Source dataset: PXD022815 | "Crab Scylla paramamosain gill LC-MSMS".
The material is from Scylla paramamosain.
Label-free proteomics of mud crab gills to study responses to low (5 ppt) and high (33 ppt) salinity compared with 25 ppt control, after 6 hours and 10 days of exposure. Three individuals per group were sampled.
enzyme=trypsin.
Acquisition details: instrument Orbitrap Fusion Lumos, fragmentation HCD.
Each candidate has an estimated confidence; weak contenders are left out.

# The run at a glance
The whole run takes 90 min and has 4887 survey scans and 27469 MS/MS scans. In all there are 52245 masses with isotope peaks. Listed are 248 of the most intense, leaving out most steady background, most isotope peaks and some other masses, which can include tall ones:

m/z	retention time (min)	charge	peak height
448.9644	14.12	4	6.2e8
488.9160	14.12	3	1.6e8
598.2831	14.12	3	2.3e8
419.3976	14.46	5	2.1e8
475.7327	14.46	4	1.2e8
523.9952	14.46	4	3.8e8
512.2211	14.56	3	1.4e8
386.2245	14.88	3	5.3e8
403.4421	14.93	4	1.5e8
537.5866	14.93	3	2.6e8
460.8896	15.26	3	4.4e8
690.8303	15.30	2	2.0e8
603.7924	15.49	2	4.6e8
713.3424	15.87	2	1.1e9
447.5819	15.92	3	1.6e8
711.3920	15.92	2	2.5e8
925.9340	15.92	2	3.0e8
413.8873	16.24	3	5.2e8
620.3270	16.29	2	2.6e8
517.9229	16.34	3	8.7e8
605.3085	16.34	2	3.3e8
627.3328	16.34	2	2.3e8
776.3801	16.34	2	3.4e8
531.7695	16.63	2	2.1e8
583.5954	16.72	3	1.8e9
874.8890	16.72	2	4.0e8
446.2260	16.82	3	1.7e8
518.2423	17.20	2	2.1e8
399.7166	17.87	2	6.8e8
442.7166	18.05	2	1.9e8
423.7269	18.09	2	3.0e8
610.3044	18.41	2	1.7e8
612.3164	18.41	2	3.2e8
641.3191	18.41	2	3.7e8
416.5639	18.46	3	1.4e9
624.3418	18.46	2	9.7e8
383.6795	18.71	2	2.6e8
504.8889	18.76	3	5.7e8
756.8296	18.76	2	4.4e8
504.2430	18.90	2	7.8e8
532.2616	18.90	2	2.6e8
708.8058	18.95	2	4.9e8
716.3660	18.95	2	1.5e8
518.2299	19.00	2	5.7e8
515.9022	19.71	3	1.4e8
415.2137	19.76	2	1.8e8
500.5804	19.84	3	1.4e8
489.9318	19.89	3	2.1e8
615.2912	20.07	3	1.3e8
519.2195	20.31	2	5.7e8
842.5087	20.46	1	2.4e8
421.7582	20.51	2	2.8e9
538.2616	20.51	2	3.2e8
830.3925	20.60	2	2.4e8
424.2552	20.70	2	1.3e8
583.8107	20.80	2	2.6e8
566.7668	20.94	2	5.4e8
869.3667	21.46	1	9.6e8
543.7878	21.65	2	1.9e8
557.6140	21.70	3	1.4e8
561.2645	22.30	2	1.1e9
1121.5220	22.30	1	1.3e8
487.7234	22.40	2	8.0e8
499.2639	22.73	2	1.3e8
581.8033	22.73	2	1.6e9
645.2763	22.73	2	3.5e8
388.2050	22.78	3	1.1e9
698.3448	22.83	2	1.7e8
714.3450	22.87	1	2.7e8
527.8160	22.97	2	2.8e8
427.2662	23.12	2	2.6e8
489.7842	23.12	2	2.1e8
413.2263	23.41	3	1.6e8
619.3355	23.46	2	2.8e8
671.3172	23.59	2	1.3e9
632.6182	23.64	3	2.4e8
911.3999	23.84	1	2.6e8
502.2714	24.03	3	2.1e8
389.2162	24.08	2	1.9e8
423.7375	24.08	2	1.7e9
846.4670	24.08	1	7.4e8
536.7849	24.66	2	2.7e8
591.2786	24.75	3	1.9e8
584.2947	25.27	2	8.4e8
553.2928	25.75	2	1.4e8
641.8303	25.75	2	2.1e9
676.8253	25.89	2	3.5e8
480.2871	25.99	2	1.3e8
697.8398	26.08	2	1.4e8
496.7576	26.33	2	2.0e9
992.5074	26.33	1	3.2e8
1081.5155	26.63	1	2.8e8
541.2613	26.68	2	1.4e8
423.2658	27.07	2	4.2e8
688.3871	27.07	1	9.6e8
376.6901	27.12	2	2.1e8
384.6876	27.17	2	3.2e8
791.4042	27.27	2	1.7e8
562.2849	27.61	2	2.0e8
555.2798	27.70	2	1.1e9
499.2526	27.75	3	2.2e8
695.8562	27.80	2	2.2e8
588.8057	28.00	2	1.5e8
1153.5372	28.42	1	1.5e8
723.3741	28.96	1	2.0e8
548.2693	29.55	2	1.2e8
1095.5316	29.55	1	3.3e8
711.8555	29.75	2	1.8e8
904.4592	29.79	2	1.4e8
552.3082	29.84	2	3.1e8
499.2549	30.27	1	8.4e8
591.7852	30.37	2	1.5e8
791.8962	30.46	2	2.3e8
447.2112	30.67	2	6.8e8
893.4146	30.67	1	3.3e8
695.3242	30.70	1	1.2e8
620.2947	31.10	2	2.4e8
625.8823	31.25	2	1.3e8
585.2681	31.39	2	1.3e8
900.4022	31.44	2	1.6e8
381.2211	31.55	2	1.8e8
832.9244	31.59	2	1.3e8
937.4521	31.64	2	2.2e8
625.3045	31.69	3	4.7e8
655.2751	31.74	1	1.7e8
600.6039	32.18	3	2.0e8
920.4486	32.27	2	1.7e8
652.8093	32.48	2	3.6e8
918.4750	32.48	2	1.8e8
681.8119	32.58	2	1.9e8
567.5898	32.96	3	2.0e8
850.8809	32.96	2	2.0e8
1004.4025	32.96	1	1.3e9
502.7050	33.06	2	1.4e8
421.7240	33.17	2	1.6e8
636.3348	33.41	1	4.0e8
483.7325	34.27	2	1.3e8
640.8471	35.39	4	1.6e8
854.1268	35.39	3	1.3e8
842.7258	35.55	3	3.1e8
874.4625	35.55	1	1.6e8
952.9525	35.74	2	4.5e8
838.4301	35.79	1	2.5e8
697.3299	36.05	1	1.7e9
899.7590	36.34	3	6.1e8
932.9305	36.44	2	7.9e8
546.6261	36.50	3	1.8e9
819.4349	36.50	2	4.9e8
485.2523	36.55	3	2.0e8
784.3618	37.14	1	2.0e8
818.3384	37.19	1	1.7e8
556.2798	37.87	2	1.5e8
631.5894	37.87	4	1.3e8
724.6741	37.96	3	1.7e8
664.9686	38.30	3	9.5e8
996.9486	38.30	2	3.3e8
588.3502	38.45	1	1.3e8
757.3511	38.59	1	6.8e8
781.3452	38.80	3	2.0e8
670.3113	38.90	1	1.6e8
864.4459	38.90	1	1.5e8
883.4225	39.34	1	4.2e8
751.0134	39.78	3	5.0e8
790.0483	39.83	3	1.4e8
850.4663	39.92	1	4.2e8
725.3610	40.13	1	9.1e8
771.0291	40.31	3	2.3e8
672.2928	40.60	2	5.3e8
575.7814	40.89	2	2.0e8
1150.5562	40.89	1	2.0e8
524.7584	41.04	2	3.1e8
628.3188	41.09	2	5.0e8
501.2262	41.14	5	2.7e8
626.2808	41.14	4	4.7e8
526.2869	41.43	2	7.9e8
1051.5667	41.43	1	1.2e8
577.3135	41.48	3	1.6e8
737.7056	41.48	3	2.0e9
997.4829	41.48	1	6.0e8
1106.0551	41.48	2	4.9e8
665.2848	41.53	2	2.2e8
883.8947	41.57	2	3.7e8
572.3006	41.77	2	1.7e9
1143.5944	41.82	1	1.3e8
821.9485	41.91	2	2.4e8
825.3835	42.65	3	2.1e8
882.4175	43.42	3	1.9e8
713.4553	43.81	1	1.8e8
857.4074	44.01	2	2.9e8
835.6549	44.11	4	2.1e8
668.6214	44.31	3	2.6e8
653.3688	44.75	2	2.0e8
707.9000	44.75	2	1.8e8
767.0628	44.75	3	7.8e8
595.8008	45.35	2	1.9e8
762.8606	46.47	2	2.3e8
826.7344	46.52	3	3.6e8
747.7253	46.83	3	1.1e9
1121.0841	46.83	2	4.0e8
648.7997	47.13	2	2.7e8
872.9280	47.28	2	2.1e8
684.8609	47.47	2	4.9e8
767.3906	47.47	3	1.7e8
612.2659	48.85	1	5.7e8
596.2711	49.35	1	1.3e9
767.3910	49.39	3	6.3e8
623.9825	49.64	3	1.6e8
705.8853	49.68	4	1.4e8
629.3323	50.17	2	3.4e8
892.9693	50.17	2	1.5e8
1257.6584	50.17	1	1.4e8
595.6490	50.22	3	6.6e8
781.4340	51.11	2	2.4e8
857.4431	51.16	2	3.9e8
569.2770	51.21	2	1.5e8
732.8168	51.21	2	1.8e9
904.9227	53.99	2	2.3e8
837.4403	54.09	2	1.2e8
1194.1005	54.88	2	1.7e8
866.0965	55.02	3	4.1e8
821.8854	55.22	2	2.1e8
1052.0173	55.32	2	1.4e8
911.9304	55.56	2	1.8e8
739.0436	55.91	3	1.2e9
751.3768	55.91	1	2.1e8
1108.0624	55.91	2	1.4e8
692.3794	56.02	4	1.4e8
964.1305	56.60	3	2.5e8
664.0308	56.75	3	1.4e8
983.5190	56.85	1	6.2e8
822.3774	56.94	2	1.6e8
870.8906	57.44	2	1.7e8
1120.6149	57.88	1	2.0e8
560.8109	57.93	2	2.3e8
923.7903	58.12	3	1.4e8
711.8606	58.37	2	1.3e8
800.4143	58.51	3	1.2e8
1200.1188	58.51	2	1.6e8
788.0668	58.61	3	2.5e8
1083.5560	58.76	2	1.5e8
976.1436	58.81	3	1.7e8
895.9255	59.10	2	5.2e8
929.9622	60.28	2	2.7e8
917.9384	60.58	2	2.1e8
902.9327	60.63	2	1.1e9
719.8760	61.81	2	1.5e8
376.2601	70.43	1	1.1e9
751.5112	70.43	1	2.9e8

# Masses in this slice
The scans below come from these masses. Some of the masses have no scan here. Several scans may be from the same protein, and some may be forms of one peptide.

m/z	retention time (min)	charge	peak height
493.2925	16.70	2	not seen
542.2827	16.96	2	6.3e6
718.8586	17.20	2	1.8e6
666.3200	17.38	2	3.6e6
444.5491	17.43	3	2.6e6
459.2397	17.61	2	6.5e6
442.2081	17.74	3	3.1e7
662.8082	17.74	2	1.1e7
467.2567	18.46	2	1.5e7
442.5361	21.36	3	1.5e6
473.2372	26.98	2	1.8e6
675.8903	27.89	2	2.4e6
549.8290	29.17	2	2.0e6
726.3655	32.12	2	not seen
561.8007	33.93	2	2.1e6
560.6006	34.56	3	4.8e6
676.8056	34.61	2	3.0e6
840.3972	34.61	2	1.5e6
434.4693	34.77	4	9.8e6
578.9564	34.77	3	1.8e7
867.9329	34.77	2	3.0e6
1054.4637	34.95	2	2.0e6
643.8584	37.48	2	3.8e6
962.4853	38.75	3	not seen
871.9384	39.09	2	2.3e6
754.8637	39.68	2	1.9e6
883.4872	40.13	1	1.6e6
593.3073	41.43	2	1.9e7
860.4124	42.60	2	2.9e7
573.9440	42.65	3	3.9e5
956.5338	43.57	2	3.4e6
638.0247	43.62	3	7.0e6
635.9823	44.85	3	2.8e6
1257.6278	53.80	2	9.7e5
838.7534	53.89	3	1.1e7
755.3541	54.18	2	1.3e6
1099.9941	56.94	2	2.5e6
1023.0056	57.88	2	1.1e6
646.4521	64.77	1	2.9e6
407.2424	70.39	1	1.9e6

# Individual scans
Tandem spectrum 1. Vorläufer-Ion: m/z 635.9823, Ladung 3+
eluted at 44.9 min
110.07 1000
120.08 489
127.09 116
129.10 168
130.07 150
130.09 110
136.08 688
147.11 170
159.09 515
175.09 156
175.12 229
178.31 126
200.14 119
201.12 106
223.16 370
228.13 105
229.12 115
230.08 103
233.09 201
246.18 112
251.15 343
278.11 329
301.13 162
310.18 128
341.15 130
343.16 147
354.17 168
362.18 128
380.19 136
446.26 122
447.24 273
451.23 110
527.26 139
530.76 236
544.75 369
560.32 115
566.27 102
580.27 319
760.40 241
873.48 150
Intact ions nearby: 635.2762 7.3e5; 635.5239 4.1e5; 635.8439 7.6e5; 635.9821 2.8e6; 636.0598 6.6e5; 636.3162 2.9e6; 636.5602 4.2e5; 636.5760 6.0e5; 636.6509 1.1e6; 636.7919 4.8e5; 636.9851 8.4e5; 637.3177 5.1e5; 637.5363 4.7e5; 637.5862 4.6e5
First choice: YNVENINDALAEIHYK
Conf.: 0.90
Alternatives: -
From: Discoidal lipoprotein and beta-glucan binding protein (A0A7T1ND56)
Fragment matches:
147.11,y1
310.18,y2
447.24,y3
560.32,y4
760.40,y6
873.48,y7
278.11,b2
129.10,y1-H2O
130.09,y1-NH3
343.16,internal NVE
362.18,internal EIH-H2O
380.19,internal EIH
451.23,internal AEIH
110.07,imm. H
136.08,imm. Y

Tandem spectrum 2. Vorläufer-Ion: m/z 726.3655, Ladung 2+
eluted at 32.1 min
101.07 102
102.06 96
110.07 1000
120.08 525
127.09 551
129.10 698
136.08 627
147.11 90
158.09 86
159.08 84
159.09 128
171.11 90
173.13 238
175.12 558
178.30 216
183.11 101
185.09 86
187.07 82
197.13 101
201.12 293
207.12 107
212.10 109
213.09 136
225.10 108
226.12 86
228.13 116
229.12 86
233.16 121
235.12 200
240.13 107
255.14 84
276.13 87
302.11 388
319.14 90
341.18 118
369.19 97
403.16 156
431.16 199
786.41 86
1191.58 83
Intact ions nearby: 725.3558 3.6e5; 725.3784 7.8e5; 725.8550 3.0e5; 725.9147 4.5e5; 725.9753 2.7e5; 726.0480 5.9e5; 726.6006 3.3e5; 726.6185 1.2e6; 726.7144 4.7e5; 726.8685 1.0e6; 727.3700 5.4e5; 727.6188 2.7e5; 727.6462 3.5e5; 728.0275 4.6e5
First choice: LFNYQLQSEGPR
Conf.: 0.30
Alternatives: TLDGRFSTQAAER, 0.20; anything else, 0.50
The evidence is split between these peptides.
From: Discoidal lipoprotein and beta-glucan binding protein (A0A7T1ND56), if the peptide is right
Fragment matches for the leading candidate:
175.12,y1
786.41,y7
1191.58,y10
158.09,y1-NH3
255.14,y2-NH3
233.16,a2
101.07,imm. Q
102.06,imm. E
120.08,imm. F
136.08,imm. Y

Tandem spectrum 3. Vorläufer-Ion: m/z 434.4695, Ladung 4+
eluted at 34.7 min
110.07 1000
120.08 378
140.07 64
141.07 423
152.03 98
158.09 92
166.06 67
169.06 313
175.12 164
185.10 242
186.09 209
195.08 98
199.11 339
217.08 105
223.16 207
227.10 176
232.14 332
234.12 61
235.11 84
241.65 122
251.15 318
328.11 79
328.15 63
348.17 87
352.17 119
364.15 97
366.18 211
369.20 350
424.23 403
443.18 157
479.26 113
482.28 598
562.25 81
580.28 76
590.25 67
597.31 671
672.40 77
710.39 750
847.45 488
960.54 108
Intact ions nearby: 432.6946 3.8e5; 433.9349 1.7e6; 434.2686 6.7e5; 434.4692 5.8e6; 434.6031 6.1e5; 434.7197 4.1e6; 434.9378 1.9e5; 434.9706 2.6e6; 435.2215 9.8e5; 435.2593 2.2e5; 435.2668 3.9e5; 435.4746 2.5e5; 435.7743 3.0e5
First choice: ANPETDFLHLDIHGR
Conf.: 0.99
Alternatives: -
From: Discoidal lipoprotein and beta-glucan binding protein (A0A7T1ND56)
Fragment matches:
175.12,y1
232.14,y2
369.20,y3
185.10,y3^2+
482.28,y4
241.65,y4^2+
597.31,y5
710.39,y6
847.45,y7
424.23,y7^2+
960.54,y8
186.09,b2
352.17,y3-NH3
580.28,y5-NH3
169.06,b2-NH3
158.09,a2
199.11,internal PE-CO
217.08,internal TD
223.16,internal LH-CO
227.10,internal PE
251.15,internal LH
328.15,internal PET
364.15,internal TDF
366.18,internal HLD
443.18,internal PETD
479.26,internal LHLD
590.25,internal PETDF
110.07,imm. H
120.08,imm. F

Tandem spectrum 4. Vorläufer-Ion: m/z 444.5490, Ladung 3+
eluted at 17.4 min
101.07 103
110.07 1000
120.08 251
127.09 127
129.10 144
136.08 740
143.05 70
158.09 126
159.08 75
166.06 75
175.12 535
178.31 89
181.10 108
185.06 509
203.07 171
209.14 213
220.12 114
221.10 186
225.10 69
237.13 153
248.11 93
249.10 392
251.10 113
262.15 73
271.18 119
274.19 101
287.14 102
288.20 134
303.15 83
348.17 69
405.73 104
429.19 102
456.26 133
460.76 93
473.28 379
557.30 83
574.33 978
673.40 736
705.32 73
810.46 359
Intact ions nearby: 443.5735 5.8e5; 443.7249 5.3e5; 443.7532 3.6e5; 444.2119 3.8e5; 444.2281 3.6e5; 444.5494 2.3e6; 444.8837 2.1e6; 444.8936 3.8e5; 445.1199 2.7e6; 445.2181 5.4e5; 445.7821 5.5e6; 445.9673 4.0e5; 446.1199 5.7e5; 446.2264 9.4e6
First choice: DDYQHVTGQLR
Conf.: 0.99
Alternatives: -
From: Discoidal lipoprotein and beta-glucan binding protein (A0A7T1ND56)
Fragment matches:
175.12,y1
288.20,y2
473.28,y4
574.33,y5
673.40,y6
810.46,y7
405.73,y7^2+
158.09,y1-NH3
271.18,y2-NH3
456.26,y4-NH3
557.30,y5-NH3
460.76,y8-H2O^2+
203.07,a2
159.08,internal TG
209.14,internal HV-CO
237.13,internal HV
287.14,internal TGQ
429.19,internal YQH
101.07,imm. Q
110.07,imm. H
136.08,imm. Y

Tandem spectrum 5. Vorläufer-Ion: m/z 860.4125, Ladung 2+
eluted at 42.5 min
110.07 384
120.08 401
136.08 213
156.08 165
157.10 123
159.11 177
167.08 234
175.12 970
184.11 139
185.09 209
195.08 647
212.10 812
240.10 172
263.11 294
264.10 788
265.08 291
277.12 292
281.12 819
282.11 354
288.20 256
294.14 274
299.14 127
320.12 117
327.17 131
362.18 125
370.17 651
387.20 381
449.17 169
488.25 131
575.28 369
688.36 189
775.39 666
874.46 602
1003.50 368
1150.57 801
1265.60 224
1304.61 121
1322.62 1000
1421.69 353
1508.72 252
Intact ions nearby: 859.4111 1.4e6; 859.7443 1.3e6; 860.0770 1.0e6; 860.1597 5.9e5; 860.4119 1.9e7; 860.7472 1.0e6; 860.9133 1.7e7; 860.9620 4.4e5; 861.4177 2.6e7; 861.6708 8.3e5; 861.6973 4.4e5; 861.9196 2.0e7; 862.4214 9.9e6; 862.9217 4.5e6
First choice: NPSVGDFEVSISTPDR
Conf.: 0.99
Alternatives: -
From: Discoidal lipoprotein and beta-glucan binding protein (A0A7T1ND56)
Fragment matches:
175.12,y1
387.20,y3
488.25,y4
575.28,y5
688.36,y6
775.39,y7
874.46,y8
1003.50,y9
1150.57,y10
1265.60,y11
1322.62,y12
1421.69,y13
1508.72,y14
212.10,b2
299.14,b3
370.17,y3-NH3
1304.61,y12-H2O
195.08,b2-NH3
281.12,b3-H2O
282.11,b3-NH3
184.11,a2
157.10,internal VG
167.08,internal PS-H2O
185.09,internal PS
277.12,internal FE
320.12,internal GDF
449.17,internal GDFE
120.08,imm. F

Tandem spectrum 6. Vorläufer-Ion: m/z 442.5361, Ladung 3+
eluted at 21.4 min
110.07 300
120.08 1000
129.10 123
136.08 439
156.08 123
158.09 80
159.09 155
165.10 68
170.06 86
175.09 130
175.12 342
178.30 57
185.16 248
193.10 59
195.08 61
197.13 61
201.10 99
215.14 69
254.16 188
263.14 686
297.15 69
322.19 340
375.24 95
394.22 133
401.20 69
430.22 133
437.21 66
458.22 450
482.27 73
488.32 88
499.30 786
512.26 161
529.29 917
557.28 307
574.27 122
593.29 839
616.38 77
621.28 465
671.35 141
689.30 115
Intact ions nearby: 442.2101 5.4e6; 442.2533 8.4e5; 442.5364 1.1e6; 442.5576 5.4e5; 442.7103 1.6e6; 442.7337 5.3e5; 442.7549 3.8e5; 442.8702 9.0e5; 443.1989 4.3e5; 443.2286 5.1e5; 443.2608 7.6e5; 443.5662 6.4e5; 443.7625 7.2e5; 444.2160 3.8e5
First choice: FQM[+15.9949]TLN[+0.9840]HDFR
Conf.: 0.75
Alternatives: anything else, 0.25
From: Discoidal lipoprotein and beta-glucan binding protein (A0A7T1ND56), if the peptide is right
Fragment matches:
175.12,y1
322.19,y2
437.21,y3
574.27,y4
689.30,y5
158.09,y1-NH3
110.07,imm. H
120.08,imm. F

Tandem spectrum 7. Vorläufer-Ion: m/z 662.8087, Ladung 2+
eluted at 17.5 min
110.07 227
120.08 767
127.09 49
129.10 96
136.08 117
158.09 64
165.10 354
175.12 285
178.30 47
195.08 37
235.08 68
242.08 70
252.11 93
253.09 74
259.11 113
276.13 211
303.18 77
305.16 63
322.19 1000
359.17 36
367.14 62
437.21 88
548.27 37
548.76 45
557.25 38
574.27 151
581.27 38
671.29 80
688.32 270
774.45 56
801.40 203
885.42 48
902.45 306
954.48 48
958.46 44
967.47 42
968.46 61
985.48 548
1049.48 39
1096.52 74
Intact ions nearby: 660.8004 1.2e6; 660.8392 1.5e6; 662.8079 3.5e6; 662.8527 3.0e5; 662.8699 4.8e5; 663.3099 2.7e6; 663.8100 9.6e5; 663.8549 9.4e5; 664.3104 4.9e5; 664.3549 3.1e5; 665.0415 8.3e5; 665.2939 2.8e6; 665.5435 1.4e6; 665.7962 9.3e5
First choice: FQM[+15.9949]TLNHDFR
Conf.: 0.99
Alternatives: -
From: Discoidal lipoprotein and beta-glucan binding protein (A0A7T1ND56)
Fragment matches:
175.12,y1
322.19,y2
437.21,y3
574.27,y4
688.32,y5
801.40,y6
902.45,y7
1049.48,y8
276.13,b2
158.09,y1-NH3
305.16,y2-NH3
557.25,y4-NH3
671.29,y5-NH3
885.42,y7-NH3
985.48,y8-CH4SO
259.11,b2-NH3
359.17,b3-CH4SO
252.11,internal NH
253.09,internal HD
367.14,internal NHD
110.07,imm. H
120.08,imm. F

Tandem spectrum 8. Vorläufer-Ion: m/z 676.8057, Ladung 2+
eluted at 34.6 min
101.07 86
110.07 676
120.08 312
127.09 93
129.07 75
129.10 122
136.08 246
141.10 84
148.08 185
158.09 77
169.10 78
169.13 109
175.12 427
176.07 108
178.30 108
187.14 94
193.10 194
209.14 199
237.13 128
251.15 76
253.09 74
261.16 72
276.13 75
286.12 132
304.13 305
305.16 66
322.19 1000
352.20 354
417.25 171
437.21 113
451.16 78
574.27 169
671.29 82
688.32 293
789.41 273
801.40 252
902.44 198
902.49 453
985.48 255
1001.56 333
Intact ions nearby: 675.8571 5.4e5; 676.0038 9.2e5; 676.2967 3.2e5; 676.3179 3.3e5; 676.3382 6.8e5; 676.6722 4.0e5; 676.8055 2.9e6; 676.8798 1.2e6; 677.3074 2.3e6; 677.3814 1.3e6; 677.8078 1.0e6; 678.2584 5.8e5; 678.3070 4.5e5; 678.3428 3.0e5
Compared with scan 7, the neutral mass is about 27.99 Da heavier. Shared peaks include that scan's y1, y2, y3, y4, y5, y6 and y7. Moved by the same mass: scan 7's b2 to 304.13.
First choice: [+27.9949]-FQM[+15.9949]TLNHDFR
Conf.: 0.90
Alternatives: -
From: Discoidal lipoprotein and beta-glucan binding protein (A0A7T1ND56)
Fragment matches:
175.12,y1
322.19,y2
437.21,y3
574.27,y4
688.32,y5
801.40,y6
902.44,y7
176.07,b1
304.13,b2
451.16,b3
158.09,y1-NH3
305.16,y2-NH3
671.29,y5-NH3
985.48,y8-CH4SO
286.12,b2-H2O
148.08,a1
276.13,a2
253.09,internal HD
101.07,imm. Q
110.07,imm. H
120.08,imm. F

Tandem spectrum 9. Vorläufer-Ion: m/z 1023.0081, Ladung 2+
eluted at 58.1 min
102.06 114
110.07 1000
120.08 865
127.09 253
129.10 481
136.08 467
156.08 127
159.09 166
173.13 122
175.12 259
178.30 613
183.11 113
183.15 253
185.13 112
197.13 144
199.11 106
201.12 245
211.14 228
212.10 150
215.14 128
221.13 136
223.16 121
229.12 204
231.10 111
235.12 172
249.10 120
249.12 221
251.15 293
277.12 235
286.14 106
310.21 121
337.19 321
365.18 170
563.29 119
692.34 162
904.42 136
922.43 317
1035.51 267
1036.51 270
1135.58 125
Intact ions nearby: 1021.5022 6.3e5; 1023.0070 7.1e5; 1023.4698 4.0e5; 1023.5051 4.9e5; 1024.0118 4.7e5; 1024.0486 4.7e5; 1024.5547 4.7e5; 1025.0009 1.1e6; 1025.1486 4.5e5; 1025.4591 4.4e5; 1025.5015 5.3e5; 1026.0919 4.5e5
First choice: TPNHLETELVLDSTFESL
Conf.: 0.85
Alternatives: anything else, 0.15
From: Discoidal lipoprotein and beta-glucan binding protein (A0A7T1ND56)
Fragment matches:
199.11,b2
563.29,b5
692.34,b6
922.43,b8
1035.51,b9
201.12,y2-H2O
904.42,b8-H2O
102.06,imm. E
110.07,imm. H
120.08,imm. F
1036.51,b9 M+1

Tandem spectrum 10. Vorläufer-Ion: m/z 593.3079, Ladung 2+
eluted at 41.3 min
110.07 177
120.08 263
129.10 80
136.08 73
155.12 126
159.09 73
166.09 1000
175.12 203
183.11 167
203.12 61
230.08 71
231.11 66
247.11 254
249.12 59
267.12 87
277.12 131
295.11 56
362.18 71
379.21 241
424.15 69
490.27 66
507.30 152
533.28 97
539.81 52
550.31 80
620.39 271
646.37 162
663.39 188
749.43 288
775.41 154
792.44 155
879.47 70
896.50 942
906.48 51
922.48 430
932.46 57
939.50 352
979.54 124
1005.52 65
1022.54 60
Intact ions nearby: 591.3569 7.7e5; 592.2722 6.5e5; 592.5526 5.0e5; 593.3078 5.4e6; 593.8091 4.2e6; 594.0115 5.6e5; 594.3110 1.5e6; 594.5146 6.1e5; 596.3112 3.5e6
First choice: VM[+15.9949]FELK[+43.0058]GFR
Conf.: 0.90
Alternatives: -
From: Discoidal lipoprotein and beta-glucan binding protein (A0A7T1ND56)
Fragment matches:
175.12,y1
379.21,y3
550.31,y4
663.39,y5
792.44,y6
939.50,y7
247.11,b2
362.18,y3-NH3
533.28,y4-NH3
646.37,y5-NH3
775.41,y6-NH3
922.48,y7-NH3
1022.54,y8-CH4SO
183.11,b2-CH4SO
424.15,internal M[+15.9949]FE
120.08,imm. F

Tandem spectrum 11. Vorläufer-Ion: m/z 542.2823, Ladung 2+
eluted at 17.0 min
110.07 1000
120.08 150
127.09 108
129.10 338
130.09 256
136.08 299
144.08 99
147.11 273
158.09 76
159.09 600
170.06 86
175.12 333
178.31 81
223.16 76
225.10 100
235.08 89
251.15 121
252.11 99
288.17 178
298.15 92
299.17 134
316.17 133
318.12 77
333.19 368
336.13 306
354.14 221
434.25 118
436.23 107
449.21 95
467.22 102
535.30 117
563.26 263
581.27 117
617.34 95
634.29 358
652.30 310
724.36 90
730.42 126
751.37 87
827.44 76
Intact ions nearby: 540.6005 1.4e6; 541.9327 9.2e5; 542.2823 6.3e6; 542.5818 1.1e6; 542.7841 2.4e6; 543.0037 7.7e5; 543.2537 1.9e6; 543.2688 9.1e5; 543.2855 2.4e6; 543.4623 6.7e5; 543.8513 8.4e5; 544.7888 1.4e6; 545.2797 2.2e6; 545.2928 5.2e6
First choice: ESHLNAVWK
Conf.: 0.99
Alternatives: -
From: Discoidal lipoprotein and beta-glucan binding protein (A0A7T1ND56)
Fragment matches:
147.11,y1
333.19,y2
617.34,y5
730.42,y6
434.25,y7^2+
354.14,b3
467.22,b4
581.27,b5
652.30,b6
751.37,b7
129.10,y1-H2O
130.09,y1-NH3
316.17,y2-NH3
336.13,b3-H2O
449.21,b4-H2O
563.26,b5-H2O
634.29,b6-H2O
223.16,internal HL-CO
225.10,internal SH
251.15,internal HL
299.17,internal LNA
436.23,internal HLNA
110.07,imm. H
159.09,imm. W

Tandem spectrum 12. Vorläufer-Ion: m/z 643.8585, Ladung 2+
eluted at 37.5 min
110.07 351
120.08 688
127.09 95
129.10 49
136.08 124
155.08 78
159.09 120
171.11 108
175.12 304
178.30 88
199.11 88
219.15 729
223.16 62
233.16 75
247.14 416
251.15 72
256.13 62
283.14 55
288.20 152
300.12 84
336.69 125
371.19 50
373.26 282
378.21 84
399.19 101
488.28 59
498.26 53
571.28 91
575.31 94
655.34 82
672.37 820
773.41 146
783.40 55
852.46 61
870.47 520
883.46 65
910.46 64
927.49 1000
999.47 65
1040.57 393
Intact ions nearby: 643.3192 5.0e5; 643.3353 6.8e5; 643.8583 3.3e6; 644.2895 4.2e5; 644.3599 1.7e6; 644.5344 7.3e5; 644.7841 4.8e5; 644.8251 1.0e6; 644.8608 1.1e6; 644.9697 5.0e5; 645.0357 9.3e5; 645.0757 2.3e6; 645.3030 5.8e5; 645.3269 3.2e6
First choice: VFLGPTPSDVVR
Conf.: 0.99
Alternatives: -
From: P-type domain-containing protein (O3P69_010470, A0AAW0TUN8)
Fragment matches:
175.12,y1
373.26,y3
488.28,y4
575.31,y5
672.37,y6
336.69,y6^2+
773.41,y7
870.47,y8
927.49,y9
1040.57,y10
247.14,b2
655.34,y6-NH3
378.21,y7-H2O^2+
852.46,y8-H2O
910.46,y9-NH3
219.15,a2
127.09,internal GP-CO
155.08,internal GP
171.11,internal LG
199.11,internal PT
256.13,internal GPT
300.12,internal PSD
399.19,internal PSDV
498.26,internal PSDVV
120.08,imm. F

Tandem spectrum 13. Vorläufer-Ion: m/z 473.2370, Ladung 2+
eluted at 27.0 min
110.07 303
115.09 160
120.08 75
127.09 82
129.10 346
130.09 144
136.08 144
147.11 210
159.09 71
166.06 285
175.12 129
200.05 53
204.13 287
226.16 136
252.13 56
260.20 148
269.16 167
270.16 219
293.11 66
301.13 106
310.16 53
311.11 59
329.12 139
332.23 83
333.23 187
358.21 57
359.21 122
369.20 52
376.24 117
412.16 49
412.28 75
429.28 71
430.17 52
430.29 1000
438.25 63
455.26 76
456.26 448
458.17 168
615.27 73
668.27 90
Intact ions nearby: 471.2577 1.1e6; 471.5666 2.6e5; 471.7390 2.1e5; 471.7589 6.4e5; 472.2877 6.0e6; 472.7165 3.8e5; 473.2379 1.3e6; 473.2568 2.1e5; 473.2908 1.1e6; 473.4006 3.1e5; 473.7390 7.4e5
First choice: [+27.9949]-HYELDLK
Conf.: 0.90
Alternatives: -
From: Discoidal lipoprotein and beta-glucan binding protein (A0A7T1ND56)
Fragment matches:
147.11,y1
260.20,y2
166.06,b1
329.12,b2
458.17,b3
129.10,y1-H2O
130.09,y1-NH3
311.11,b2-H2O
668.27,b5-H2O
301.13,a2
430.17,a3
110.07,imm. H
136.08,imm. Y

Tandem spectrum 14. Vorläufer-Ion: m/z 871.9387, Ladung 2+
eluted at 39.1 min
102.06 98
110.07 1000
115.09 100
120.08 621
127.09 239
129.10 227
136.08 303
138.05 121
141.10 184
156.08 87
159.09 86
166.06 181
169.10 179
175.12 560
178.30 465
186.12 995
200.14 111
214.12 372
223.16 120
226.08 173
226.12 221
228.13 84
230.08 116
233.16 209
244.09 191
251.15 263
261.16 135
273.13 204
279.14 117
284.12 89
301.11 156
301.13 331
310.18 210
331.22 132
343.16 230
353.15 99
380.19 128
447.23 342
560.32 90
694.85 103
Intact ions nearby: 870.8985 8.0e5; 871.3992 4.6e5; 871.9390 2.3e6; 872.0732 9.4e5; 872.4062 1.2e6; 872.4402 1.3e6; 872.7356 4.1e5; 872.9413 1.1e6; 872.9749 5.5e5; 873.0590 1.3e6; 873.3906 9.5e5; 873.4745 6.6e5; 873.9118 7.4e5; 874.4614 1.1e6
Relative to scan 1, the neutral mass is about 163.06 Da lighter. The peaks in common include that scan's y2, y3 and y4.
First choice: NVENINDALAEIHYK
Conf.: 0.75
Alternatives: anything else, 0.25
From: Discoidal lipoprotein and beta-glucan binding protein (A0A7T1ND56), if the peptide is right
Fragment matches:
310.18,y2
447.23,y3
560.32,y4
214.12,b2
343.16,b3
129.10,y1-H2O
186.12,a2
301.11,internal NDA
380.19,internal EIH
102.06,imm. E
110.07,imm. H
136.08,imm. Y

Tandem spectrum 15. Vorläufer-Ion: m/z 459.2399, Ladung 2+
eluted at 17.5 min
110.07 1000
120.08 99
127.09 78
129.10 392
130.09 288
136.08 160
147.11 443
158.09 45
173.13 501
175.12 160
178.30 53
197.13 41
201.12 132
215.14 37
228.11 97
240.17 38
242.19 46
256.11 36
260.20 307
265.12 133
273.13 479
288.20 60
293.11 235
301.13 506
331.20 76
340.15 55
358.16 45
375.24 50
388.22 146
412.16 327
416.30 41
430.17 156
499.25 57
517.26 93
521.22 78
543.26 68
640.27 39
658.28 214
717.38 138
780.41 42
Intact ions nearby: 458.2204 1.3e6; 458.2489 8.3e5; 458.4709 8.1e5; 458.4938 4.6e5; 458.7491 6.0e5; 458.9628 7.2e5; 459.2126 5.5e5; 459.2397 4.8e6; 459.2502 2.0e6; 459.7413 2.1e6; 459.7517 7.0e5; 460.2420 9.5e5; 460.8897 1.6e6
Against scan 13, this peptide measures about 27.99 Da lighter. Recurring here: that scan's y1 and y2. Moved by the same mass: scan 13's b2 to 301.13, b3 to 430.17.
First choice: HYELDLK
Conf.: 0.99
Alternatives: -
From: Discoidal lipoprotein and beta-glucan binding protein (A0A7T1ND56)
Fragment matches:
147.11,y1
260.20,y2
780.41,y6
301.13,b2
430.17,b3
543.26,b4
658.28,b5
129.10,y1-H2O
130.09,y1-NH3
242.19,y2-H2O
412.16,b3-H2O
640.27,b5-H2O
273.13,a2
265.12,internal YE-CO
293.11,internal YE
340.15,internal ELD-H2O
358.16,internal ELD
521.22,internal YELD
110.07,imm. H
136.08,imm. Y

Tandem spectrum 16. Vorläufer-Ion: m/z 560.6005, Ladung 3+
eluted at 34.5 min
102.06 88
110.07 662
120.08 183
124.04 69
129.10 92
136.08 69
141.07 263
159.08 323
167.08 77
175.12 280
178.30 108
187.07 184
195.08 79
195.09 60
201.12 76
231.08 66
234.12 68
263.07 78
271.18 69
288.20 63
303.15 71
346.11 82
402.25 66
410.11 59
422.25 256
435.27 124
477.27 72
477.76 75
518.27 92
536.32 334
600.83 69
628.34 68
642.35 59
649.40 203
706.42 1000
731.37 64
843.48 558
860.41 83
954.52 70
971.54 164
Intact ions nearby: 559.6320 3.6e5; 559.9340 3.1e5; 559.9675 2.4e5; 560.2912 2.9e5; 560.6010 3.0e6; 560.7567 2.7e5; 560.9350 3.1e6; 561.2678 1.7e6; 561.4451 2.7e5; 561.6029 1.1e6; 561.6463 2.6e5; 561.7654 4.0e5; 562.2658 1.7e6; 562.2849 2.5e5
First choice: GEM[+15.9949]M[+15.9949]DLQHGLTFLR
Conf.: 0.99
Alternatives: -
From: L-lactate dehydrogenase (O3P69_000461, A0AAW0UXI5)
Fragment matches:
175.12,y1
288.20,y2
435.27,y3
536.32,y4
649.40,y5
706.42,y6
843.48,y7
422.25,y7^2+
971.54,y8
187.07,b2
271.18,y2-NH3
954.52,y8-NH3
477.27,y8-H2O^2+
477.76,y8-NH3^2+
159.08,a2
195.09,internal HG
263.07,internal M[+15.9949]D
410.11,internal M[+15.9949]M[+15.9949]D
102.06,imm. E
110.07,imm. H
120.08,imm. F

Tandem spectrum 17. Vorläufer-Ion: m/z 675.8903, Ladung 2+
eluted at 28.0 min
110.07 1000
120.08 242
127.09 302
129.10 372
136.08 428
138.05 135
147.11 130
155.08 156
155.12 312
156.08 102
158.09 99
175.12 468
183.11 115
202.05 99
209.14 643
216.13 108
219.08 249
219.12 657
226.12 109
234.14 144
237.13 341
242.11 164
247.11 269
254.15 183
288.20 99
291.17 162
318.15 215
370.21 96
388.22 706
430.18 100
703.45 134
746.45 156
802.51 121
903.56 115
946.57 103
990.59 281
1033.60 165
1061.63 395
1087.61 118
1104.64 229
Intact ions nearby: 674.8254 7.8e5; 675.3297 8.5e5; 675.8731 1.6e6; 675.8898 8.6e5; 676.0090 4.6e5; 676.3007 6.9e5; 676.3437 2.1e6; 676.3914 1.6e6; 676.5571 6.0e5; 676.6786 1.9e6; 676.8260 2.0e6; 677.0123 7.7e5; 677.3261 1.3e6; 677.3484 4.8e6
First choice: HVK[+43.0058]IEVTLPGSK
Conf.: 0.40
Alternatives: anything else, 0.60
From: Discoidal lipoprotein and beta-glucan binding protein (A0A7T1ND56), if the peptide is right
Fragment matches:
147.11,y1
234.14,y2
291.17,y3
388.22,y4
237.13,b2
129.10,y1-H2O
216.13,y2-H2O
370.21,y4-H2O
209.14,a2
242.11,internal PGS
110.07,imm. H

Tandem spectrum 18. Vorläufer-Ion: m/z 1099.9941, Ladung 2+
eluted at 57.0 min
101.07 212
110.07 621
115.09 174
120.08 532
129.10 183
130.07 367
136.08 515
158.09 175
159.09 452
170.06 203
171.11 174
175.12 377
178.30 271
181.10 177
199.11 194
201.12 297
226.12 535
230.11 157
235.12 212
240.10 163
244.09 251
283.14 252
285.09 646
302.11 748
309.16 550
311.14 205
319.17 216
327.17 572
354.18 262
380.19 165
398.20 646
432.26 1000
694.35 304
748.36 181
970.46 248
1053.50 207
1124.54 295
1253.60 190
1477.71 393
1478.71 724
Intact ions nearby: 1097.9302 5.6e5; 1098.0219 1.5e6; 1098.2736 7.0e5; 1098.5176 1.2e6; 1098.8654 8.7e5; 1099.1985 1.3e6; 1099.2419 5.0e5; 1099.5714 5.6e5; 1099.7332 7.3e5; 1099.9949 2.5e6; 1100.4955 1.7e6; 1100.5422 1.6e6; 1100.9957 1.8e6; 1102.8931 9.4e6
First choice: WDIQDPQQAM[+15.9949]FEFDLSGR
Conf.: 0.90
Alternatives: -
From: Discoidal lipoprotein and beta-glucan binding protein (A0A7T1ND56)
Fragment matches:
175.12,y1
319.17,y3
432.26,y4
694.35,y6
970.46,y8
302.11,b2
158.09,y1-NH3
1053.50,y9-CH4SO
1124.54,y10-CH4SO
1477.71,y13-CH4SO
354.18,internal PQQ
101.07,imm. Q
120.08,imm. F
159.09,imm. W

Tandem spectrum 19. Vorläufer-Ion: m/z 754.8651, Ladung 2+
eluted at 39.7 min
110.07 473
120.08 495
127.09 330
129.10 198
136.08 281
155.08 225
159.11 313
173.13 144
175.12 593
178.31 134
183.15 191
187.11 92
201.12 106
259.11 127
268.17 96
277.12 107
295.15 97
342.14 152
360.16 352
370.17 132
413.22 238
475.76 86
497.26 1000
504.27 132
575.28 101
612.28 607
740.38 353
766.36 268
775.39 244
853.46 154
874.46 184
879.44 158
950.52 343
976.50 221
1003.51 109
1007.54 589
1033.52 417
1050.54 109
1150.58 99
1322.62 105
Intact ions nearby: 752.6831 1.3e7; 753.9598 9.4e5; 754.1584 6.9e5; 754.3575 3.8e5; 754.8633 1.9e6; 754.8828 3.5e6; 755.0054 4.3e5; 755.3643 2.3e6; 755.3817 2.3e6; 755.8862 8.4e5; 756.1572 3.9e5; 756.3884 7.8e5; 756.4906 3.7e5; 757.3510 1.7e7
Relative to scan 5, this peptide measures about 211.09 Da lighter. Recurring here: that scan's y1, y5, y7, y8, y9, y10 and y12.
First choice: SVGDFEVSISTPDR
Conf.: 0.99
Alternatives: -
From: Discoidal lipoprotein and beta-glucan binding protein (A0A7T1ND56)
Fragment matches:
175.12,y1
575.28,y5
775.39,y7
874.46,y8
1003.51,y9
1150.58,y10
1322.62,y12
187.11,b2
370.17,y3-NH3
159.11,a2
120.08,imm. F

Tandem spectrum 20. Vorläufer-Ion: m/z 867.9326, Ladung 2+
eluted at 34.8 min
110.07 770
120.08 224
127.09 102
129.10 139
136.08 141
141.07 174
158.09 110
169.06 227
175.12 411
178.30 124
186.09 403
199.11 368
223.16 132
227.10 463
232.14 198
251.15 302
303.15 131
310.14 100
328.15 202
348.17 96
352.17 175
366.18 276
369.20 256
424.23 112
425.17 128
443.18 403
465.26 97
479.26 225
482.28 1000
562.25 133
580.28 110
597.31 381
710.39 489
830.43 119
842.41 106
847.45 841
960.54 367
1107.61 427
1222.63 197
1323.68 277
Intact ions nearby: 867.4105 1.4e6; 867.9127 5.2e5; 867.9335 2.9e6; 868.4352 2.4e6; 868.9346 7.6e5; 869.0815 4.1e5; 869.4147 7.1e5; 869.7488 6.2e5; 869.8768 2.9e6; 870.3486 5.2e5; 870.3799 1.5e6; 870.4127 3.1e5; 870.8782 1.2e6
The same neutral mass as scan 3, in a different charge state and at about the same time. The peaks in common include that scan's y2, y3, y4, y5, y6, y7, y7^2+ and y8.
First choice: ANPETDFLHLDIHGR
Conf.: 0.99
Alternatives: -
From: Discoidal lipoprotein and beta-glucan binding protein (A0A7T1ND56)
Fragment matches:
175.12,y1
232.14,y2
369.20,y3
482.28,y4
597.31,y5
710.39,y6
847.45,y7
424.23,y7^2+
960.54,y8
1107.61,y9
1222.63,y10
1323.68,y11
186.09,b2
352.17,y3-NH3
465.26,y4-NH3
580.28,y5-NH3
830.43,y7-NH3
169.06,b2-NH3
158.09,a2
199.11,internal PE-CO
223.16,internal LH-CO
227.10,internal PE
251.15,internal LH
310.14,internal PET-H2O
328.15,internal PET
366.18,internal HLD
443.18,internal PETD
479.26,internal LHLD
110.07,imm. H
120.08,imm. F

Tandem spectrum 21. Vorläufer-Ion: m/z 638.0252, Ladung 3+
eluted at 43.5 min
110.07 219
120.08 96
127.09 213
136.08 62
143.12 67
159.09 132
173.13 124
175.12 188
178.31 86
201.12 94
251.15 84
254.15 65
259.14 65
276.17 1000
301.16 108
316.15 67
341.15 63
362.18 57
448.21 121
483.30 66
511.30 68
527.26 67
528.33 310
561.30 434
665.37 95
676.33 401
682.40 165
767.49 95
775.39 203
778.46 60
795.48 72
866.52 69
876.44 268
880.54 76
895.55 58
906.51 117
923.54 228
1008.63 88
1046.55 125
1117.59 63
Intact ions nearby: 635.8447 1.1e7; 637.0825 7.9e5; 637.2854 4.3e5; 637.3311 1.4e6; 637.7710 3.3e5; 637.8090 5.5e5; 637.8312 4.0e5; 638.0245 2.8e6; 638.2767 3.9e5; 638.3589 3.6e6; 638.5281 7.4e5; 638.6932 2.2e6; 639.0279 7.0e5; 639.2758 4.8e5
First choice: GSRPIK[+43.0058]LAGLTVDIGDTR
Conf.: 0.90
Alternatives: -
From: Discoidal lipoprotein and beta-glucan binding protein (A0A7T1ND56)
Fragment matches:
175.12,y1
276.17,y2
448.21,y4
561.30,y5
676.33,y6
775.39,y7
876.44,y8
1046.55,y10
1117.59,y11
301.16,b3
511.30,b5
682.40,b6
795.48,b7
866.52,b8
923.54,b9
259.14,y2-NH3
665.37,b6-NH3
778.46,b7-NH3
906.51,b9-NH3
483.30,a5
767.49,a7
895.55,a9
173.13,internal TV-CO
201.12,internal TV
316.15,internal TVD

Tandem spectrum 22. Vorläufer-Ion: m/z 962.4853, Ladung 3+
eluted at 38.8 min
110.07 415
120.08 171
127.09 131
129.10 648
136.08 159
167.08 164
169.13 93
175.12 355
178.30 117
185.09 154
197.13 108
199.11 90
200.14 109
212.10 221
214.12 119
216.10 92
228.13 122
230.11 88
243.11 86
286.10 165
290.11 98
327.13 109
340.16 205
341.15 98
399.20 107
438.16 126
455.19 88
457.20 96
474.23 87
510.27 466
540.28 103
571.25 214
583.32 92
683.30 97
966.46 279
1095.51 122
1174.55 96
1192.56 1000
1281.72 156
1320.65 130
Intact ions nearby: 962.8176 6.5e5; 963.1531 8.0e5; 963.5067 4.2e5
First choice: VPNQTQNTELNVNLKPEGGNIDFTSR
Conf.: 0.90
Alternatives: -
From: Discoidal lipoprotein and beta-glucan binding protein (A0A7T1ND56)
Fragment matches:
175.12,y1
510.27,y4
966.46,y9
1095.51,y10
1192.56,y11
1320.65,y12
197.13,b2
540.28,b5
1174.55,y11-H2O
169.13,a2
340.16,internal PNQ
341.15,internal PEGG
455.19,internal PEGGN
120.08,imm. F

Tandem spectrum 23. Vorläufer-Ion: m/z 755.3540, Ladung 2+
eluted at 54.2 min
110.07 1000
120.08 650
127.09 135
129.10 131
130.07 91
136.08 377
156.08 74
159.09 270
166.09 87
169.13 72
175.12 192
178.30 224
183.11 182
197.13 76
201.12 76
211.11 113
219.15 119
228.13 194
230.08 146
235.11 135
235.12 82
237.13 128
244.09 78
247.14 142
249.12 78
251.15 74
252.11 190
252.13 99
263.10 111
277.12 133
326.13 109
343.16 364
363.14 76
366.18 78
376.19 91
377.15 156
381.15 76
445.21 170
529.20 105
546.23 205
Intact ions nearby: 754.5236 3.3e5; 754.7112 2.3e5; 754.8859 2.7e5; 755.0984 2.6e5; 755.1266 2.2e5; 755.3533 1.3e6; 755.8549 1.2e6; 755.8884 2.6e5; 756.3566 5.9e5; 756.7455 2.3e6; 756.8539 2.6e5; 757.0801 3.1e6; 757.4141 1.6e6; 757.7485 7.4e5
First choice: LNDFVFEVHNEF
Conf.: 0.65
Alternatives: anything else, 0.35
From: Discoidal lipoprotein and beta-glucan binding protein (A0A7T1ND56), if the peptide is right
Fragment matches:
166.09,y1
546.23,y4
228.13,b2
343.16,b3
277.12,y2-H2O
529.20,y4-NH3
211.11,b2-NH3
326.13,b3-NH3
219.15,internal FV-CO
230.08,internal ND
235.11,internal DF-CO
237.13,internal VH
244.09,internal NE
247.14,internal FV
252.11,internal HN
263.10,internal DF
363.14,internal HNE-H2O
366.18,internal EVH
376.19,internal VFE
377.15,internal NDF
381.15,internal HNE
110.07,imm. H
120.08,imm. F

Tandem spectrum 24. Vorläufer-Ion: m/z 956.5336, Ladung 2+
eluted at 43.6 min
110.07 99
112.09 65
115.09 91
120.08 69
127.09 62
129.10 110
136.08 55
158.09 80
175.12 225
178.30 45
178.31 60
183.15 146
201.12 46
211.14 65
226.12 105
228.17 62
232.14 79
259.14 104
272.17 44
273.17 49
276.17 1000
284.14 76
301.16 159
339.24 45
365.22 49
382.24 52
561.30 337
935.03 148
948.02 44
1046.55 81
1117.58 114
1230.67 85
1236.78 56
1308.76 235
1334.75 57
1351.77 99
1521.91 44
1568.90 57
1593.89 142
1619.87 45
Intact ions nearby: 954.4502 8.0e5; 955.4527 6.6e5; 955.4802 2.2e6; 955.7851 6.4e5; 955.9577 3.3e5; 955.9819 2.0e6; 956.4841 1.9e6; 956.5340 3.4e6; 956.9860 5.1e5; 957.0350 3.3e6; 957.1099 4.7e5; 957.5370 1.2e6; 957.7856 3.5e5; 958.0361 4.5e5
First choice: GSRPIK[+43.0058]LAGLTVDIGDTR
Conf.: 0.35
Alternatives: anything else, 0.65
From: Discoidal lipoprotein and beta-glucan binding protein (A0A7T1ND56), if the peptide is right
Fragment matches:
175.12,y1
276.17,y2
561.30,y5
1046.55,y10
1117.58,y11
1230.67,y12
301.16,b3
1351.77,b13
158.09,y1-NH3
259.14,y2-NH3
1593.89,y15-H2O
284.14,b3-NH3
1334.75,b13-NH3
1619.87,b16-NH3
273.17,a3
948.02,p-NH3^2+
183.15,internal PI-CO
201.12,internal TV
211.14,internal PI
382.24,internal PIK[+43.0058]
112.09,imm. R-NH3

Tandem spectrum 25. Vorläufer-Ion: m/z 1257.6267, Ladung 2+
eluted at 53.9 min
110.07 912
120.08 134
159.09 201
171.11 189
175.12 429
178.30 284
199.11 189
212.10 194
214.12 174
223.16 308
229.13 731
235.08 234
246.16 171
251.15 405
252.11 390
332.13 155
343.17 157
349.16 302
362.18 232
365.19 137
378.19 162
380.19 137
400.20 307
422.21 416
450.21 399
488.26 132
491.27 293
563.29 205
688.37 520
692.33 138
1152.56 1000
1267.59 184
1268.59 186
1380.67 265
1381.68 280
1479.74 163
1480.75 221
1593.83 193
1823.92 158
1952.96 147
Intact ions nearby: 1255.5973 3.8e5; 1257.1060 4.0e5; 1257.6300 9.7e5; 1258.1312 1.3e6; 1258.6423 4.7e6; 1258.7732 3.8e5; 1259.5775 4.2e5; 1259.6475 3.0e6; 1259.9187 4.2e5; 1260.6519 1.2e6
Compared with scan 9, the neutral mass is about 469.24 Da heavier. Shared peaks include that scan's b2, b5 and b6.
First choice: TPNHLETELVLDSTFESLQNAR
Conf.: 0.99
Alternatives: -
From: Discoidal lipoprotein and beta-glucan binding protein (A0A7T1ND56)
Fragment matches:
175.12,y1
246.16,y2
488.26,y4
688.37,y6
1152.56,y10
1267.59,y11
1380.67,y12
1479.74,y13
199.11,b2
450.21,b4
563.29,b5
692.33,b6
229.13,y2-NH3
343.17,y3-NH3
171.11,a2
422.21,a4
212.10,internal PN
223.16,internal HL-CO
251.15,internal HL
252.11,internal NH
349.16,internal PNH
362.18,internal HLE-H2O
365.19,internal NHL
380.19,internal HLE
110.07,imm. H
120.08,imm. F
1268.59,y11 M+1
1381.68,y12 M+1
1480.75,y13 M+1

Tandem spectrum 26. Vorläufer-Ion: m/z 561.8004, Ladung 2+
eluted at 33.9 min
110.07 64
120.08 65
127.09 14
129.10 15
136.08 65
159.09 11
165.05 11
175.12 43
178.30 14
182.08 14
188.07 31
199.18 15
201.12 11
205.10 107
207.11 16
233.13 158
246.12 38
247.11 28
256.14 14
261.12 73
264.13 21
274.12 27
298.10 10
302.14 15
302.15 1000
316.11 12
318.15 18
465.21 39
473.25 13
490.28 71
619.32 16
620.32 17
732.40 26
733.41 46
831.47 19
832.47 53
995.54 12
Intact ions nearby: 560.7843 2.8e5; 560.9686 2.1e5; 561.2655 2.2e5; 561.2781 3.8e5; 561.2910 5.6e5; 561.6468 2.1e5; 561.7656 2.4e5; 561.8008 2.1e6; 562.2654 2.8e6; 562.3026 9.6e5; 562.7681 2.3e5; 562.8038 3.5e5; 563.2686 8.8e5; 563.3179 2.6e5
First choice: unassigned

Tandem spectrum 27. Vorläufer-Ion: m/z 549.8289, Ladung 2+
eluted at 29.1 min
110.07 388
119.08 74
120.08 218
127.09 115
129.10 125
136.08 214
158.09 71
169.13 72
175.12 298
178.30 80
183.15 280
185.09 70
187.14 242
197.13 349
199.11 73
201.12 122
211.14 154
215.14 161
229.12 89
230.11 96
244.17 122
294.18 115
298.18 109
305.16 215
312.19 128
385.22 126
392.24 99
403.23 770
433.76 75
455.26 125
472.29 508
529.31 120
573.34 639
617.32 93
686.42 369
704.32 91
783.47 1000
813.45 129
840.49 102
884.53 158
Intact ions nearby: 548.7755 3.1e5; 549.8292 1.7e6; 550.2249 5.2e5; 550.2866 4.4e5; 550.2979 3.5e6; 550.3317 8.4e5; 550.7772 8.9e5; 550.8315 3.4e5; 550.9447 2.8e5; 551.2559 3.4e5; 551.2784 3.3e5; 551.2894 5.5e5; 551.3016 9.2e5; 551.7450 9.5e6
First choice: LTTPITPISR
Conf.: 0.99
Alternatives: -
From: Discoidal lipoprotein and beta-glucan binding protein (A0A7T1ND56)
Fragment matches:
175.12,y1
472.29,y4
573.34,y5
686.42,y6
783.47,y7
392.24,y7^2+
884.53,y8
215.14,b2
158.09,y1-NH3
455.26,y4-NH3
433.76,y8-H2O^2+
197.13,b2-H2O
298.18,b3-H2O
187.14,a2
183.15,internal PI-CO
199.11,internal TP
201.12,internal IS
211.14,internal PI
294.18,internal TPI-H2O
312.19,internal TPI

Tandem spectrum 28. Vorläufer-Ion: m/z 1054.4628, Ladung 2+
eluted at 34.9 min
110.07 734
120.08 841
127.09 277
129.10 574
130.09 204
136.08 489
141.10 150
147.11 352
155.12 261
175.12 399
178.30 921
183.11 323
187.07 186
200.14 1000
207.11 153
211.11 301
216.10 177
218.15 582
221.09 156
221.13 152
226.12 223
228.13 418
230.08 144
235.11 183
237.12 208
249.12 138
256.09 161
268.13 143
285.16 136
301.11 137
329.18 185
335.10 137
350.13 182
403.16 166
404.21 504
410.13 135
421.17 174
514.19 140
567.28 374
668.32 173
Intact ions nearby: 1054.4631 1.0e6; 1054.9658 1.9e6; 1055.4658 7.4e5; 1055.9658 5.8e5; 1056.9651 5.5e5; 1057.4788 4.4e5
First choice: NLGNDGTFSSQGDFTYGEAK
Conf.: 0.90
Alternatives: -
From: Discoidal lipoprotein and beta-glucan binding protein (A0A7T1ND56)
Fragment matches:
147.11,y1
218.15,y2
404.21,y4
567.28,y5
668.32,y6
228.13,b2
285.16,b3
129.10,y1-H2O
130.09,y1-NH3
329.18,y3-H2O
211.11,b2-NH3
268.13,b3-NH3
200.14,a2
187.07,internal GE
207.11,internal FS-CO
216.10,internal SQ
221.09,internal YG
221.13,internal TF-CO
230.08,internal ND
235.11,internal FS
249.12,internal TF
301.11,internal QGD
350.13,internal YGE
421.17,internal DGTF
120.08,imm. F
136.08,imm. Y

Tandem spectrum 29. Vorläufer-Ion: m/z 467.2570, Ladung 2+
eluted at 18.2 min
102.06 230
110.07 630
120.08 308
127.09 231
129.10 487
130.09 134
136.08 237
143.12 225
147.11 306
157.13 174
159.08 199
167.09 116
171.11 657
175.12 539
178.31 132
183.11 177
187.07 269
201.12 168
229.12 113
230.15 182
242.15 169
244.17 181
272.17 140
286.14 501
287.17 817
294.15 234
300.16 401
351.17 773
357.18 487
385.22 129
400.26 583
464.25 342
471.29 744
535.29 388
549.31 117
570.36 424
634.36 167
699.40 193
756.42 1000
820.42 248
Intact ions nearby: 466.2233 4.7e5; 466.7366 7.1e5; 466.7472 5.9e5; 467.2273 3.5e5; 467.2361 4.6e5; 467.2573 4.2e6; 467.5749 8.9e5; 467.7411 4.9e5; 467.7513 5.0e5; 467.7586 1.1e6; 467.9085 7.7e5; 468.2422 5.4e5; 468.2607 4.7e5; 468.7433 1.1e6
First choice: IGEVAIGM[+15.9949]K
Conf.: 0.99
Alternatives: -
From: Discoidal lipoprotein and beta-glucan binding protein (A0A7T1ND56)
Fragment matches:
147.11,y1
294.15,y2
351.17,y3
464.25,y4
535.29,y5
634.36,y6
820.42,y8
171.11,b2
300.16,b3
129.10,y1-H2O
130.09,y1-NH3
230.15,y2-CH4SO
287.17,y3-CH4SO
400.26,y4-CH4SO
471.29,y5-CH4SO
570.36,y6-CH4SO
699.40,y7-CH4SO
756.42,y8-CH4SO
143.12,a2
242.15,internal AIG
286.14,internal GEV
357.18,internal GEVA
102.06,imm. E

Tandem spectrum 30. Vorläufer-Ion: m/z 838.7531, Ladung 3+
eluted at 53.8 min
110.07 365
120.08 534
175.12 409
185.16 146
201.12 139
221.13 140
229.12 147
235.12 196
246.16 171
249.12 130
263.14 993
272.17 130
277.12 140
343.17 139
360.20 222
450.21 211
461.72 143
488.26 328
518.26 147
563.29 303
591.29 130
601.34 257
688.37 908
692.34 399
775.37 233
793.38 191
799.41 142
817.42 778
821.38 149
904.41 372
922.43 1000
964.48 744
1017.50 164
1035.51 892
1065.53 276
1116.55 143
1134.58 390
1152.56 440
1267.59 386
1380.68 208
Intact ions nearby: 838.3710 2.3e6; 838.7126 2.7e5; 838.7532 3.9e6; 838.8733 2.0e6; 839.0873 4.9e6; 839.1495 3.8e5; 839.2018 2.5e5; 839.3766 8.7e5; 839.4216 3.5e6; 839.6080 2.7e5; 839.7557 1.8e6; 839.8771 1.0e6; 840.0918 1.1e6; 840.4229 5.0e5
The same neutral mass as scan 25, in a different charge state and at about the same time. Recurring here: that scan's b6, y1, y2, y4, y6, y10, y11 and y12.
First choice: TPNHLETELVLDSTFESLQNAR
Conf.: 0.99
Alternatives: -
From: Discoidal lipoprotein and beta-glucan binding protein (A0A7T1ND56)
Fragment matches:
175.12,y1
246.16,y2
360.20,y3
488.26,y4
601.34,y5
688.37,y6
817.42,y7
964.48,y8
1065.53,y9
1152.56,y10
1267.59,y11
1380.68,y12
450.21,b4
563.29,b5
692.34,b6
793.38,b7
922.43,b8
461.72,b8^2+
1035.51,b9
518.26,b9^2+
1134.58,b10
343.17,y3-NH3
799.41,y7-H2O
775.37,b7-H2O
904.41,b8-H2O
1017.50,b9-H2O
201.12,internal SL
221.13,internal TF-CO
229.12,internal LD
249.12,internal TF
277.12,internal FE
591.29,internal PNHLE
110.07,imm. H
120.08,imm. F

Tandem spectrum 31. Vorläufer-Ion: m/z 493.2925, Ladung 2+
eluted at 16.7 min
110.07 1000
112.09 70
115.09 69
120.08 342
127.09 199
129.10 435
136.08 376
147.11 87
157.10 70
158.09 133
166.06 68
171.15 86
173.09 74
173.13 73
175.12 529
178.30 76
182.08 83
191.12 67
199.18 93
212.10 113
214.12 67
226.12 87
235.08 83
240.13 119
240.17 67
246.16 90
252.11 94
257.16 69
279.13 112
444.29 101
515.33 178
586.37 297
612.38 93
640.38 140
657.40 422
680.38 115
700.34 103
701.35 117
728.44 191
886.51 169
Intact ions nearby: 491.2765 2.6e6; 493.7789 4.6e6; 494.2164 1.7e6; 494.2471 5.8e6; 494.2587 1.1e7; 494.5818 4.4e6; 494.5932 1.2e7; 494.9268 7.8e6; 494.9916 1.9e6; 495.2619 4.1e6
First choice: VGTAAAAAVVR
Conf.: 0.99
Alternatives: -
From: Discoidal lipoprotein and beta-glucan binding protein (A0A7T1ND56)
Fragment matches:
175.12,y1
444.29,y4
515.33,y5
586.37,y6
657.40,y7
728.44,y8
886.51,y10
157.10,b2
158.09,y1-NH3
257.16,y2-NH3
640.38,y7-NH3
240.13,b3-H2O
129.10,a2
173.09,internal TA
214.12,internal AAA
112.09,imm. R-NH3

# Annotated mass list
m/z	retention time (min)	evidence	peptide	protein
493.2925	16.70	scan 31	VGTAAAAAVVR	Discoidal lipoprotein and beta-glucan binding protein (A0A7T1ND56)
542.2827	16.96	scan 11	ESHLNAVWK	Discoidal lipoprotein and beta-glucan binding protein (A0A7T1ND56)
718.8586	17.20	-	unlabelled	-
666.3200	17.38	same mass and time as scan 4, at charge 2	DDYQHVTGQLR	Discoidal lipoprotein and beta-glucan binding protein (A0A7T1ND56)
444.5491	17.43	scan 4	DDYQHVTGQLR	Discoidal lipoprotein and beta-glucan binding protein (A0A7T1ND56)
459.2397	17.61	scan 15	HYELDLK	Discoidal lipoprotein and beta-glucan binding protein (A0A7T1ND56)
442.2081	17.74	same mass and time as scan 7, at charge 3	FQM[+15.9949]TLNHDFR	Discoidal lipoprotein and beta-glucan binding protein (A0A7T1ND56)
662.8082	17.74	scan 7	FQM[+15.9949]TLNHDFR	Discoidal lipoprotein and beta-glucan binding protein (A0A7T1ND56)
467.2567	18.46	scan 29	IGEVAIGM[+15.9949]K	Discoidal lipoprotein and beta-glucan binding protein (A0A7T1ND56)
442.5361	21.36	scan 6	FQM[+15.9949]TLN[+0.9840]HDFR (uncertain)	Discoidal lipoprotein and beta-glucan binding protein (A0A7T1ND56), if the peptide is right
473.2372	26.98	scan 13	[+27.9949]-HYELDLK	Discoidal lipoprotein and beta-glucan binding protein (A0A7T1ND56)
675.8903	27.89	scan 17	HVK[+43.0058]IEVTLPGSK (only a guess)	Discoidal lipoprotein and beta-glucan binding protein (A0A7T1ND56), if the peptide is right
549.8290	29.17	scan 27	LTTPITPISR	Discoidal lipoprotein and beta-glucan binding protein (A0A7T1ND56)
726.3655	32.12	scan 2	LFNYQLQSEGPR (only a guess)	Discoidal lipoprotein and beta-glucan binding protein (A0A7T1ND56), if the peptide is right
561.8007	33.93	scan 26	unlabelled	-
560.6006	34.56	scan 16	GEM[+15.9949]M[+15.9949]DLQHGLTFLR	L-lactate dehydrogenase (A0AAW0UXI5)
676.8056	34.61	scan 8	[+27.9949]-FQM[+15.9949]TLNHDFR	Discoidal lipoprotein and beta-glucan binding protein (A0A7T1ND56)
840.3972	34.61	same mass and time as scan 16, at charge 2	GEM[+15.9949]M[+15.9949]DLQHGLTFLR	L-lactate dehydrogenase (A0AAW0UXI5)
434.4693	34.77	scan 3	ANPETDFLHLDIHGR	Discoidal lipoprotein and beta-glucan binding protein (A0A7T1ND56)
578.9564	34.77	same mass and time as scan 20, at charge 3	ANPETDFLHLDIHGR	Discoidal lipoprotein and beta-glucan binding protein (A0A7T1ND56)
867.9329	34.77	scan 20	ANPETDFLHLDIHGR	Discoidal lipoprotein and beta-glucan binding protein (A0A7T1ND56)
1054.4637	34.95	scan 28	NLGNDGTFSSQGDFTYGEAK	Discoidal lipoprotein and beta-glucan binding protein (A0A7T1ND56)
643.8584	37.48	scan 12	VFLGPTPSDVVR	P-type domain-containing protein (A0AAW0TUN8)
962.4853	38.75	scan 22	VPNQTQNTELNVNLKPEGGNIDFTSR	Discoidal lipoprotein and beta-glucan binding protein (A0A7T1ND56)
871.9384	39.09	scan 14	NVENINDALAEIHYK (uncertain)	Discoidal lipoprotein and beta-glucan binding protein (A0A7T1ND56), if the peptide is right
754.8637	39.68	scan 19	SVGDFEVSISTPDR	Discoidal lipoprotein and beta-glucan binding protein (A0A7T1ND56)
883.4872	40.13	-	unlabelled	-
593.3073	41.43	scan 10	VM[+15.9949]FELK[+43.0058]GFR	Discoidal lipoprotein and beta-glucan binding protein (A0A7T1ND56)
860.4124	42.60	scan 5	NPSVGDFEVSISTPDR	Discoidal lipoprotein and beta-glucan binding protein (A0A7T1ND56)
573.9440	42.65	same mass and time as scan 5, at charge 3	NPSVGDFEVSISTPDR	Discoidal lipoprotein and beta-glucan binding protein (A0A7T1ND56)
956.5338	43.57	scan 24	GSRPIK[+43.0058]LAGLTVDIGDTR (only a guess)	Discoidal lipoprotein and beta-glucan binding protein (A0A7T1ND56), if the peptide is right
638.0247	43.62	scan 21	GSRPIK[+43.0058]LAGLTVDIGDTR	Discoidal lipoprotein and beta-glucan binding protein (A0A7T1ND56)
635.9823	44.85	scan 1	YNVENINDALAEIHYK	Discoidal lipoprotein and beta-glucan binding protein (A0A7T1ND56)
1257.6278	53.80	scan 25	TPNHLETELVLDSTFESLQNAR	Discoidal lipoprotein and beta-glucan binding protein (A0A7T1ND56)
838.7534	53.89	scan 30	TPNHLETELVLDSTFESLQNAR	Discoidal lipoprotein and beta-glucan binding protein (A0A7T1ND56)
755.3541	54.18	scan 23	LNDFVFEVHNEF (uncertain)	Discoidal lipoprotein and beta-glucan binding protein (A0A7T1ND56), if the peptide is right
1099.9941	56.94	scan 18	WDIQDPQQAM[+15.9949]FEFDLSGR	Discoidal lipoprotein and beta-glucan binding protein (A0A7T1ND56)
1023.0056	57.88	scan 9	TPNHLETELVLDSTFESL	Discoidal lipoprotein and beta-glucan binding protein (A0A7T1ND56)
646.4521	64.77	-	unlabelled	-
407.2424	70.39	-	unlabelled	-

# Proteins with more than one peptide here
- Scans 1, 3, 4, 5, 7, 8, 9, 10, 11, 13, 15, 18, 19, 20, 21, 22, 25, 27, 28, 29, 30 and 31: 18 peptides of Discoidal lipoprotein and beta-glucan binding protein (A0A7T1ND56). These scans cover residues 359-369, 2598-2607, 3118-3124, 3128-3138, 3173-3198, 3237-3251, 3358-3373, 3385-3402, 3490-3509, 3601-3610, 3627-3635, 3654-3678, 3698-3719 and 3889-3915 of its 4831 residues. Scans 2, 6, 14, 17, 23 and 24 may belong here too.